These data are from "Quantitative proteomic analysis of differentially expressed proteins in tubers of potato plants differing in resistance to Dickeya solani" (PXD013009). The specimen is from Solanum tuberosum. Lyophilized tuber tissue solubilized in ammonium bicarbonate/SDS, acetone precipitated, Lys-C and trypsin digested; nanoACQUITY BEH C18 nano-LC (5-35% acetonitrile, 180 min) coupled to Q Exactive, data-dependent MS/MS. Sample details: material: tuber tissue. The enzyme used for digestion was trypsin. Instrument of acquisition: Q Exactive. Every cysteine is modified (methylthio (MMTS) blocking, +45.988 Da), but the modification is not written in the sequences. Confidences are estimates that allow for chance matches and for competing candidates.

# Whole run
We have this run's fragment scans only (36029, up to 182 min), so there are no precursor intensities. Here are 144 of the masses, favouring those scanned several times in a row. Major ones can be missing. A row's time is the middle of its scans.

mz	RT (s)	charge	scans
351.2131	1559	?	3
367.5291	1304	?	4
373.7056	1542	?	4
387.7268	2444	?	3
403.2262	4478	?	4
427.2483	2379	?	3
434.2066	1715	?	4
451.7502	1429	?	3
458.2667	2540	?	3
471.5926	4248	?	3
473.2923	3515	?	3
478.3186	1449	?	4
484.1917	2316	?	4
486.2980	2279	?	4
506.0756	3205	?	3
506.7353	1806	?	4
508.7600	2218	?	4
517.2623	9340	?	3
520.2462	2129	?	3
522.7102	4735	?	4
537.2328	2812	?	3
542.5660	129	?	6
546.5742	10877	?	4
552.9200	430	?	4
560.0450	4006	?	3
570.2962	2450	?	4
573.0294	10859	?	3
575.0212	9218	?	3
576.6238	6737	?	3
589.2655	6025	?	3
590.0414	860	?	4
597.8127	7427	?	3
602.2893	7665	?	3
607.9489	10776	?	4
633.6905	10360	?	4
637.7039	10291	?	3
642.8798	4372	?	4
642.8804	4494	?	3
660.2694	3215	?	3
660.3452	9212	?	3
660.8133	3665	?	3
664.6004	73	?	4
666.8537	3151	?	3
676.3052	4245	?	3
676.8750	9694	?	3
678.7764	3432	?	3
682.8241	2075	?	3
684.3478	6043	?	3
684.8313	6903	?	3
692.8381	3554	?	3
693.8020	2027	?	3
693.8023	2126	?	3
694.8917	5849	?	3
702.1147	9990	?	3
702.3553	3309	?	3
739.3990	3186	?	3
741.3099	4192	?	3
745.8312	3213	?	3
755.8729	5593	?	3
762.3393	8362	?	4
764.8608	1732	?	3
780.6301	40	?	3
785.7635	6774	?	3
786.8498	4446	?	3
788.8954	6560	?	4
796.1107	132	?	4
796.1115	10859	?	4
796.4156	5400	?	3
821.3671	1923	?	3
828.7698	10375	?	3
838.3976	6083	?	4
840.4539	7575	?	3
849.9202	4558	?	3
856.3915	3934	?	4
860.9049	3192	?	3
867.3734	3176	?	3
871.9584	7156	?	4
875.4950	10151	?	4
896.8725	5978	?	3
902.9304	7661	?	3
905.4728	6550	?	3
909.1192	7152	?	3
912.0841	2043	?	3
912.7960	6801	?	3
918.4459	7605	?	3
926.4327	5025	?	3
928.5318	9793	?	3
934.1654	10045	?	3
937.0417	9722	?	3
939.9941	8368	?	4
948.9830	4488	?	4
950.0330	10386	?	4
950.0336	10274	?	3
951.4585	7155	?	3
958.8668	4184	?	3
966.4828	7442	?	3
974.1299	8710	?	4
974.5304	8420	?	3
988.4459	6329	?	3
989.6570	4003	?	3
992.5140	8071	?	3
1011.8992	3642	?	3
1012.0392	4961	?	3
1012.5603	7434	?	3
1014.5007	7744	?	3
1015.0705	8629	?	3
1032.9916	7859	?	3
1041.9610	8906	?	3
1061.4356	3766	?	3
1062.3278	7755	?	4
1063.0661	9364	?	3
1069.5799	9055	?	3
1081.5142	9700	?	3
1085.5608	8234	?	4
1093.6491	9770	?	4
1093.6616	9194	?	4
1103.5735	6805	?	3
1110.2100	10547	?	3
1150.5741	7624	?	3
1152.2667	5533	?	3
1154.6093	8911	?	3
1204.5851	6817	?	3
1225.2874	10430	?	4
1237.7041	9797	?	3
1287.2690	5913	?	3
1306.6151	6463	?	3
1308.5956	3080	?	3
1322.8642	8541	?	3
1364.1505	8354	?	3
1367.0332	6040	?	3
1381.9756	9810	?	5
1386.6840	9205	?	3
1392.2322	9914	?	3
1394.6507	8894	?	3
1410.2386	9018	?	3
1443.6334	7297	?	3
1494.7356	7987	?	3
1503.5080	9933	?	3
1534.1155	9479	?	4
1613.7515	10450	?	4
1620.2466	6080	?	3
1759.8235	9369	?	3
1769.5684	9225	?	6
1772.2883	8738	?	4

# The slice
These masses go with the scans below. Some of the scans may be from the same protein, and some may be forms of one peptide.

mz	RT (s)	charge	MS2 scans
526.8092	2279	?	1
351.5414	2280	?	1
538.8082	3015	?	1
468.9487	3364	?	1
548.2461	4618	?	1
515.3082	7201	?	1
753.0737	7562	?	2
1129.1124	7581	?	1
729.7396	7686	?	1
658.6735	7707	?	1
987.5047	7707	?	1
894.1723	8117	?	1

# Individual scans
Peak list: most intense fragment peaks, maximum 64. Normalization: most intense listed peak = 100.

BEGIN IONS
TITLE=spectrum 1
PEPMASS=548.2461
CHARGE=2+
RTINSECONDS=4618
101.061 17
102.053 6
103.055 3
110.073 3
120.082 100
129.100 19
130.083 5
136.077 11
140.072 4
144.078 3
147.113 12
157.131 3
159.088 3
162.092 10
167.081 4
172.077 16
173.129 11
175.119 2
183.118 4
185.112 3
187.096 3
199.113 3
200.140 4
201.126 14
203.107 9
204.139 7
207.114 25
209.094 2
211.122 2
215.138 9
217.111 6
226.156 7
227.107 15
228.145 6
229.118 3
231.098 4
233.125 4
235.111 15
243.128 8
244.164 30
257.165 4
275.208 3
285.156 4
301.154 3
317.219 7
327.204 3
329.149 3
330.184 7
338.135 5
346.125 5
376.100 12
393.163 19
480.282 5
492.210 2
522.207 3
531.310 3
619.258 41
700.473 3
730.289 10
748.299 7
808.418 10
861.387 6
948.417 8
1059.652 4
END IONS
Best match: FSIEPECPK
Reliability: 0.99
Could also be: none in contention
Protein: Glutathione S-transferase (LOC102602024, M1B690)
Peak assignments: [(120.082, "Imm-F"), (619.258, "y5"), (244.164, "y2"), (207.114, "a2"), (393.163, "y3"), (235.111, "b2"), (376.100, "internal PEC"), (147.113, "y1"), (730.289, "y6-H2O"), (948.417, "y8"), (748.299, "y6"), (226.156, "y2-H2O"), (330.184, "b3-H2O"), (861.387, "y7"), (522.207, "y4")]

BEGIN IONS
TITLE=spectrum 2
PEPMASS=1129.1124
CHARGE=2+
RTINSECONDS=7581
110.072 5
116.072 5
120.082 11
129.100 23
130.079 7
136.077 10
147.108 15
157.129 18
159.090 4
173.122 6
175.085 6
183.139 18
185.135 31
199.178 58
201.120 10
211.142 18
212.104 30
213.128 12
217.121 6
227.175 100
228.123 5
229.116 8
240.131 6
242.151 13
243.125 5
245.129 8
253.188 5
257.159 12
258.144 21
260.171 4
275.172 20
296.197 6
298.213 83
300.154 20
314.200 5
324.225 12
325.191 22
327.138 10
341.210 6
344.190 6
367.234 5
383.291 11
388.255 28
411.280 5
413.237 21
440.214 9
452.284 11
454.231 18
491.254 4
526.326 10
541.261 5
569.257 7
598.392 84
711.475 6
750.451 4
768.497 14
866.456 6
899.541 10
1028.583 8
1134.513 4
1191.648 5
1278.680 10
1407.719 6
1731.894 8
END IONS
Best match: ILAIDPNLESYEMGLPIIQK
Reliability: 0.99
Could also be: none in contention
Protein: caffeoyl-CoA O-methyltransferase (M0ZQV9)
Peak assignments: [(227.175, "b2"), (598.392, "y5"), (298.213, "b3"), (199.178, "a2"), (212.104, "internal PN"), (388.255, "y3"), (258.144, "y2-NH3"), (413.237, "internal LAID"), (300.154, "internal AID"), (275.172, "y2"), (454.231, "internal PNLE"), (768.497, "y7"), (242.151, "internal IQ"), (257.159, "y2-H2O"), (452.284, "internal PIIQ"), (899.541, "y8"), (1278.680, "y11"), (136.077, "Imm-Y"), (526.326, "b5"), (440.214, "internal IDPN"), (1028.583, "y9"), (229.116, "internal ID"), (1731.894, "y15"), (1407.719, "y12"), (866.456, "y15++"), (711.475, "y6"), (541.261, "internal PNLES"), (1191.648, "y10")]

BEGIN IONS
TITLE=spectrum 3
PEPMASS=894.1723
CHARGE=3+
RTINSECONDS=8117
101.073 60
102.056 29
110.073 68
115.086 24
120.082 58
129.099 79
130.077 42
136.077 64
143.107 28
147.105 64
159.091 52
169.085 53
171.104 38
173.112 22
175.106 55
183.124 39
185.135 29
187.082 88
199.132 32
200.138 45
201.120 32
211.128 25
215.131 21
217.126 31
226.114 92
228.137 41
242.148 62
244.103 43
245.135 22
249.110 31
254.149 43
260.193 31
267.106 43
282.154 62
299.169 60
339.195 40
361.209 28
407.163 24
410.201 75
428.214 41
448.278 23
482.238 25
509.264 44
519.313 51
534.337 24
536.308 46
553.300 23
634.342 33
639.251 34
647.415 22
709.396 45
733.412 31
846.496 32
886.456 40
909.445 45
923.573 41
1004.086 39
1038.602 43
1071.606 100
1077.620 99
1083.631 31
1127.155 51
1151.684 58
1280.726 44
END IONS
Best match: EGLQVFANLRPATVLPQLVDASTLK
Reliability: 0.90
Could also be: none in contention
Protein: 3-isopropylmalate dehydrogenase (KY290_024060, A0ABQ7UST7)
Peak assignments: [(1071.606, "y10"), (1077.620, "y20++"), (410.201, "b4-H2O"), (120.082, "Imm-F"), (519.313, "y5"), (1127.155, "y21++"), (536.308, "y10++"), (428.214, "b4"), (1004.086, "y19++"), (634.342, "y6"), (846.496, "y8"), (733.412, "y7"), (102.056, "a1"), (448.278, "y4"), (553.300, "internal PQLVD")]

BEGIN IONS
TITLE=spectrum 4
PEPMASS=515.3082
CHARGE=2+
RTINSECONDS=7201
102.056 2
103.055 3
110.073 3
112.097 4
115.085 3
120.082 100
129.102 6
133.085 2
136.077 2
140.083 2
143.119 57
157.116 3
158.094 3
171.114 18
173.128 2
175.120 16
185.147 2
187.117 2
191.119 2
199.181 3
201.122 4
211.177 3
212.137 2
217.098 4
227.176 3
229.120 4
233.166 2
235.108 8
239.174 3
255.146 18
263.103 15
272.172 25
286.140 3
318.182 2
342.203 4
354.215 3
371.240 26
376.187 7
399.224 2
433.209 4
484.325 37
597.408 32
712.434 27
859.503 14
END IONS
Best match: GLFDLIVPR
Reliability: 0.99
Could also be: none in contention
Protein: Acetyl-coenzyme A carboxylase carboxyl transferase subunit beta, chloroplastic (accD, Q2VEG8)
Peak assignments: [(120.082, "Imm-F"), (143.119, "a2"), (484.325, "y4"), (597.408, "y5"), (712.434, "y6"), (371.240, "y3"), (272.172, "y2"), (171.114, "b2"), (255.146, "y2-NH3"), (175.120, "y1"), (263.103, "internal FD"), (859.503, "y7"), (235.108, "internal FD-CO"), (376.187, "internal LFD"), (229.120, "internal DL"), (201.122, "internal DL-CO"), (433.209, "b4"), (342.203, "internal DLI"), (199.181, "internal LI-CO"), (227.176, "internal LI"), (354.215, "y3-NH3"), (158.094, "y1-NH3"), (318.182, "b3")]

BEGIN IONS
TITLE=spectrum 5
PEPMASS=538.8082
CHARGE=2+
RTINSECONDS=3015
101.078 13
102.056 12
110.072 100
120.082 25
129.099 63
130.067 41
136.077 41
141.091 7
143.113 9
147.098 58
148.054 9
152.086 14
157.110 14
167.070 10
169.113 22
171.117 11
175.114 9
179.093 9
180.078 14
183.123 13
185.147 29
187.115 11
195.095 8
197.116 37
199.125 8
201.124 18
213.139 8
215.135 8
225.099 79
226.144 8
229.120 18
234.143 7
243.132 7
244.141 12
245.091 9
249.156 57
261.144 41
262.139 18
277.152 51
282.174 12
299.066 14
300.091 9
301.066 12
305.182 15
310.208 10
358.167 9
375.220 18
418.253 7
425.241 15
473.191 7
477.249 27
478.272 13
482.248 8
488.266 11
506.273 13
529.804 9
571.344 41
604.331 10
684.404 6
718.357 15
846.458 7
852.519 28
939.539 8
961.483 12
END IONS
Best match: HSPALPVLDK
Reliability: 0.99
Could also be: none in contention
Protein: caffeoyl-CoA O-methyltransferase (M0ZQV9)
Peak assignments: [(110.072, "Imm-H"), (225.099, "b2"), (571.344, "y5"), (852.519, "y8"), (262.139, "y2"), (375.220, "y3"), (425.241, "internal PVLD"), (506.273, "b5"), (488.266, "b5-H2O"), (529.804, "prec-H2O++"), (939.539, "y9"), (418.253, "y8-NH3++")]

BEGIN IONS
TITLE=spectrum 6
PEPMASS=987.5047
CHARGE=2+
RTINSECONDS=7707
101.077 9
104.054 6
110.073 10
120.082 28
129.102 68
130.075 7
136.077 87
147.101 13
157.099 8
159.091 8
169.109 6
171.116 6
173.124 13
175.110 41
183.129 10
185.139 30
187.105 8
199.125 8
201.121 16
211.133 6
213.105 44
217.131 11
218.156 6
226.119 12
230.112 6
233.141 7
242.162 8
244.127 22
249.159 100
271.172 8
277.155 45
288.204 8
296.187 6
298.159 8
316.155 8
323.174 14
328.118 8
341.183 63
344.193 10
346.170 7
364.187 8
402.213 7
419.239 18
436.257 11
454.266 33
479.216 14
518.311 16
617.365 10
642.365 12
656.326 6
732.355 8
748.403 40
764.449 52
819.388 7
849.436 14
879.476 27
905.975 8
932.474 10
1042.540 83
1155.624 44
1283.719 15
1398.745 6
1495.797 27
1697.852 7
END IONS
Best match: YLSDPDKIYDFVVMLR
Reliability: 0.99
Could also be: none in contention
Protein: Glutathione S-transferase (LOC102602024, M1B690)
Peak assignments: [(249.159, "a2"), (136.077, "Imm-Y"), (1042.540, "y8"), (341.183, "internal PDK"), (764.449, "y6"), (277.155, "b2"), (1155.624, "y9"), (748.403, "y12++"), (454.266, "internal PDKI"), (120.082, "Imm-F"), (1495.797, "y12"), (879.476, "y7"), (244.127, "internal DK"), (419.239, "y3"), (518.311, "y4"), (1283.719, "y10"), (479.216, "b4"), (849.436, "y14++"), (642.365, "y10++"), (932.474, "b8"), (288.204, "y2"), (905.975, "y15++"), (364.187, "b3"), (732.355, "internal PDKIYD"), (819.388, "b7"), (402.213, "y3-NH3"), (1697.852, "y14"), (1398.745, "y11"), (104.054, "Imm-M")]

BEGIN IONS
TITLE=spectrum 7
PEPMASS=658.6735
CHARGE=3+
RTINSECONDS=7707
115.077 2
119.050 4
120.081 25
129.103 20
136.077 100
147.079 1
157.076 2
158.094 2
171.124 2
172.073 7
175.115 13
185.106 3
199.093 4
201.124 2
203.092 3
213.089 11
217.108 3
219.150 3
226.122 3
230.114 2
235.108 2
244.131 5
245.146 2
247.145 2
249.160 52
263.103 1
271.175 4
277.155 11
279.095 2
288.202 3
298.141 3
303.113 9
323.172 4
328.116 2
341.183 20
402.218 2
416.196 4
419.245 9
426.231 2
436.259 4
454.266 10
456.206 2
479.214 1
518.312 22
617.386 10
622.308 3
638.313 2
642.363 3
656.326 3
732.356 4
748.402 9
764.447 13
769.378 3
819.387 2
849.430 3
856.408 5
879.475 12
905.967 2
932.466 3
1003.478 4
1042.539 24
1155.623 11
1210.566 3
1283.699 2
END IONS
Same neutral mass as scan 6, in a different charge state and at about the same time. The peaks in common include that scan's y6, y7, y8, y9, y10++, y12++, y14++ and y15++.
Best match: YLSDPDKIYDFVVMLR
Reliability: 0.99
Could also be: none in contention
Protein: Glutathione S-transferase (LOC102602024, M1B690)
Peak assignments: [(136.077, "Imm-Y"), (249.160, "a2"), (120.081, "Imm-F"), (1042.539, "y8"), (518.312, "y4"), (341.183, "internal PDK"), (764.447, "y6"), (879.475, "y7"), (1155.623, "y9"), (277.155, "b2"), (454.266, "internal PDKI"), (617.386, "y5"), (419.245, "y3"), (748.402, "y12++"), (244.131, "internal DK"), (271.175, "y2-NH3"), (732.356, "internal PDKIYD"), (288.202, "y2"), (642.363, "y10++"), (849.430, "y14++"), (932.466, "b8"), (769.378, "b13-H2O++"), (219.150, "internal FV-CO"), (1210.566, "b10"), (235.108, "internal DF-CO"), (247.145, "internal FV"), (158.094, "y1-NH3"), (279.095, "internal YD"), (819.387, "b7"), (402.218, "y3-NH3"), (456.206, "internal DPDK"), (328.116, "internal DPD"), (201.124, "internal LS"), (905.967, "y15++"), (263.103, "internal DF"), (479.214, "b4")]

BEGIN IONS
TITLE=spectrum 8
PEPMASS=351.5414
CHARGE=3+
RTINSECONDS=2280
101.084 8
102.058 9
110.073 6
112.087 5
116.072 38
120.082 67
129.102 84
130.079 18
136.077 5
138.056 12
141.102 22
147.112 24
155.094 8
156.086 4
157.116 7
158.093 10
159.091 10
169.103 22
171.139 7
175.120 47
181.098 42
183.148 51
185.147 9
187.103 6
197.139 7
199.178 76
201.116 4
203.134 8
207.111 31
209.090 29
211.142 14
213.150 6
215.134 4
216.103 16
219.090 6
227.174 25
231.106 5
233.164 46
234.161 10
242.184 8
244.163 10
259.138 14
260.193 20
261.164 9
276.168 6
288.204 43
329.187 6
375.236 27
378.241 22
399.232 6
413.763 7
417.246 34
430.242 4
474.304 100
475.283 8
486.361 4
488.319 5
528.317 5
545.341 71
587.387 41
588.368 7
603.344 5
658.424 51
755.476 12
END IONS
Best match: EPAPLKEIR
Reliability: 0.99
Could also be: none in contention
Protein: caffeoyl-CoA O-methyltransferase (M0ZQV9)
Peak assignments: [(545.341, "y4"), (658.424, "y5"), (175.120, "y1"), (288.204, "y2"), (417.246, "y3"), (209.090, "b2-H2O"), (378.241, "y6++"), (755.476, "y6"), (158.093, "y1-NH3"), (413.763, "y7++"), (399.232, "y3-H2O"), (112.087, "Imm-R-NH3"), (528.317, "y4-NH3")]

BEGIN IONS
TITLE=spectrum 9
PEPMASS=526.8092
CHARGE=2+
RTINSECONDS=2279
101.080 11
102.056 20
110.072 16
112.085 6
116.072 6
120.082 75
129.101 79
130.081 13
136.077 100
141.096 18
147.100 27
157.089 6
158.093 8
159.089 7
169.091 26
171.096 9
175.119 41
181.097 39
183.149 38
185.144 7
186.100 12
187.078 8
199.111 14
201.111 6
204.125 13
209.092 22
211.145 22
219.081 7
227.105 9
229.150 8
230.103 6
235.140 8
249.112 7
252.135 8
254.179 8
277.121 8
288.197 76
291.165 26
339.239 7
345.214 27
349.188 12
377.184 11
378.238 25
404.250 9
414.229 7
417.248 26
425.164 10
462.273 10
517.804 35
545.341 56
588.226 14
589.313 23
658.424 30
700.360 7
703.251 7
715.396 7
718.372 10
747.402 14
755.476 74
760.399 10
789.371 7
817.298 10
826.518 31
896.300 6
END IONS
Same neutral mass as scan 8, in a different charge state and at about the same time. Recurring here: scan 8's y1, y3, y4, y5, y6 and y6++.
Best match: EPAPLKEIR
Reliability: 0.99
Could also be: none in contention
Protein: caffeoyl-CoA O-methyltransferase (M0ZQV9)
Peak assignments: [(755.476, "y6"), (545.341, "y4"), (175.119, "y1"), (517.804, "prec-H2O++"), (826.518, "y7"), (658.424, "y5"), (417.248, "y3"), (378.238, "y6++"), (209.092, "b2-H2O"), (102.056, "a1"), (747.402, "b7-H2O"), (199.111, "a2"), (377.184, "b4-H2O"), (227.105, "b2"), (158.093, "y1-NH3"), (339.239, "internal PLK")]

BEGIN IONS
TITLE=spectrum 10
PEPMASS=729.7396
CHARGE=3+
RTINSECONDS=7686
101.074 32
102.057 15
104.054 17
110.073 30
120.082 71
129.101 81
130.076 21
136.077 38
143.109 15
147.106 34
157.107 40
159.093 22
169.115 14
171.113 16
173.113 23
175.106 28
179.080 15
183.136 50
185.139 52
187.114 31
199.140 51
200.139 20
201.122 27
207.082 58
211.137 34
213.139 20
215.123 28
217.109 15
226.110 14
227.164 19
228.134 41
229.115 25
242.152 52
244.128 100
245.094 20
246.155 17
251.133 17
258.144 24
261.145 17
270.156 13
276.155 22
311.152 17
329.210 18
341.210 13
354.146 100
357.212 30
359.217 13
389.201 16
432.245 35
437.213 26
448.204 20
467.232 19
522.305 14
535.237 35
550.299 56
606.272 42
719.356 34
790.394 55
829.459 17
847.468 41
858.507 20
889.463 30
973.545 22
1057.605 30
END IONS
Best match: ADLHLPSLPIIQVAIASGDEK
Reliability: 0.99
Could also be: none in contention
Protein: Sialate O-acetylesterase domain-containing protein (KY290_029068, A0ABQ7UJQ2)
Peak assignments: [(129.101, "y1-H2O"), (550.299, "b5"), (790.394, "y8"), (606.272, "y6"), (847.468, "b8"), (535.237, "y5"), (719.356, "y7"), (889.463, "y9"), (110.073, "Imm-H"), (1057.605, "b10"), (437.213, "b4"), (258.144, "y2-H2O"), (276.155, "y2"), (448.204, "y4"), (829.459, "b8-H2O"), (522.305, "a5")]

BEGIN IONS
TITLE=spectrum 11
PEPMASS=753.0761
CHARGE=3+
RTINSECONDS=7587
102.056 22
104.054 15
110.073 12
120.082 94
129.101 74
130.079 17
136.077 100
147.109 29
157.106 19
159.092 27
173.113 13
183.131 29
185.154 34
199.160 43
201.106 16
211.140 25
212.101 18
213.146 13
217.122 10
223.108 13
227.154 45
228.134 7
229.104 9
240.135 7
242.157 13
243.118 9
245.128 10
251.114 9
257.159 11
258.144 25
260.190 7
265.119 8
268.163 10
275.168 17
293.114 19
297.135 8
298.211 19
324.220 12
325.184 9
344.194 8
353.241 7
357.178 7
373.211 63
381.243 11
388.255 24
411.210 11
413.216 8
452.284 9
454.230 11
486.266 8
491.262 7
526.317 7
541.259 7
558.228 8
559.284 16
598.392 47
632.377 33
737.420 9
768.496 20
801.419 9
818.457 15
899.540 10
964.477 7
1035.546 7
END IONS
Same neutral mass as scan 2, at another charge and at about the same time. The peaks in common include scan 2's b3, b5, y2, y3, y5, y7 and y8.
Best match: ILAIDPNLESYEMGLPIIQK
Reliability: 0.90
Could also be: none in contention
Protein: caffeoyl-CoA O-methyltransferase (M0ZQV9)
Peak assignments: [(136.077, "Imm-Y"), (129.101, "y1-H2O"), (598.392, "y5"), (258.144, "y2-NH3"), (388.255, "y3"), (102.056, "Imm-E"), (768.496, "y7"), (298.211, "b3"), (275.168, "y2"), (104.054, "Imm-M"), (454.230, "internal PNLE"), (257.159, "y2-H2O"), (899.540, "y8"), (268.163, "internal GLP"), (737.420, "b7"), (325.184, "internal PNL"), (452.284, "internal PIIQ"), (357.178, "internal NLE"), (526.317, "b5"), (541.259, "internal PNLES")]

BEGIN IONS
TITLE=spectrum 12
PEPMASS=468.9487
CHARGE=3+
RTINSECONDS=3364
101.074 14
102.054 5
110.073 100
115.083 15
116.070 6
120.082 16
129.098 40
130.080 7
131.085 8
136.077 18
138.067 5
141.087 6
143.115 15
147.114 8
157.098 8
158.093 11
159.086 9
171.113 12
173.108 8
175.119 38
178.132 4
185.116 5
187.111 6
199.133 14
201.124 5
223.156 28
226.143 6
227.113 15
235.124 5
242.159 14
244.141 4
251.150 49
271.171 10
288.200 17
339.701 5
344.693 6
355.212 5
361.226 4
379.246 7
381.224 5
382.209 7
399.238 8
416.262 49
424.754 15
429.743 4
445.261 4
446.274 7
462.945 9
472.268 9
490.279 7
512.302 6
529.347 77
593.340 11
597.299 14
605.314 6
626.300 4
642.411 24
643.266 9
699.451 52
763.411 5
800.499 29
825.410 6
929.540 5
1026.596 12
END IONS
Best match: HLKPETGLLQLR
Reliability: 0.99
Could also be: none in contention
Protein: 3-isopropylmalate dehydrogenase (KY290_024060, A0ABQ7UST7)
Peak assignments: [(110.073, "Imm-H"), (529.347, "y4"), (699.451, "y6"), (251.150, "b2"), (416.262, "y3"), (175.119, "y1"), (800.499, "y7"), (223.156, "a2"), (288.200, "y2"), (1026.596, "y9"), (171.113, "internal GL"), (158.093, "y1-NH3"), (462.945, "prec-H2O+++"), (399.238, "y3-NH3"), (379.246, "b3"), (382.209, "b7++"), (344.693, "b6-H2O++"), (929.540, "y8"), (763.411, "b7"), (102.054, "Imm-E"), (429.743, "b8-H2O++")]

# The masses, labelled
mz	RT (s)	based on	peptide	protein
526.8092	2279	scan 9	EPAPLKEIR	caffeoyl-CoA O-methyltransferase (M0ZQV9)
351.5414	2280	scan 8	EPAPLKEIR	caffeoyl-CoA O-methyltransferase (M0ZQV9)
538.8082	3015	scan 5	HSPALPVLDK	caffeoyl-CoA O-methyltransferase (M0ZQV9)
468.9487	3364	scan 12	HLKPETGLLQLR	3-isopropylmalate dehydrogenase (A0ABQ7UST7)
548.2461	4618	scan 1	FSIEPECPK	Glutathione S-transferase (M1B690)
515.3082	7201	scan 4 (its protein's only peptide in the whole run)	GLFDLIVPR	accD (rests on one peptide)
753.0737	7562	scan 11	ILAIDPNLESYEMGLPIIQK	caffeoyl-CoA O-methyltransferase (M0ZQV9)
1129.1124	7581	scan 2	ILAIDPNLESYEMGLPIIQK	caffeoyl-CoA O-methyltransferase (M0ZQV9)
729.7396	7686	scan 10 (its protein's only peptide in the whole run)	ADLHLPSLPIIQVAIASGDEK	Sialate O-acetylesterase domain-containing protein (A0ABQ7UJQ2) (rests on one peptide)
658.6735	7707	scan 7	YLSDPDKIYDFVVMLR	Glutathione S-transferase (M1B690)
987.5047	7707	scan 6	YLSDPDKIYDFVVMLR	Glutathione S-transferase (M1B690)
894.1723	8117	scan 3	EGLQVFANLRPATVLPQLVDASTLK	3-isopropylmalate dehydrogenase (A0ABQ7UST7)

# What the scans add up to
- Scans 1, 6 and 7: 2 peptides of Glutathione S-transferase (LOC102602024, M1B690). These scans cover residues 173-181 and 198-213 of its 219 residues.
- Scans 2, 5, 8, 9 and 11: 3 peptides of caffeoyl-CoA O-methyltransferase (M0ZQV9). These scans cover residues 78-86, 143-162 and 173-182 of its 282 residues.
- Scans 3 and 12: 2 peptides of 3-isopropylmalate dehydrogenase (KY290_024060, A0ABQ7UST7). These scans cover residues 125-161 of its 405 residues.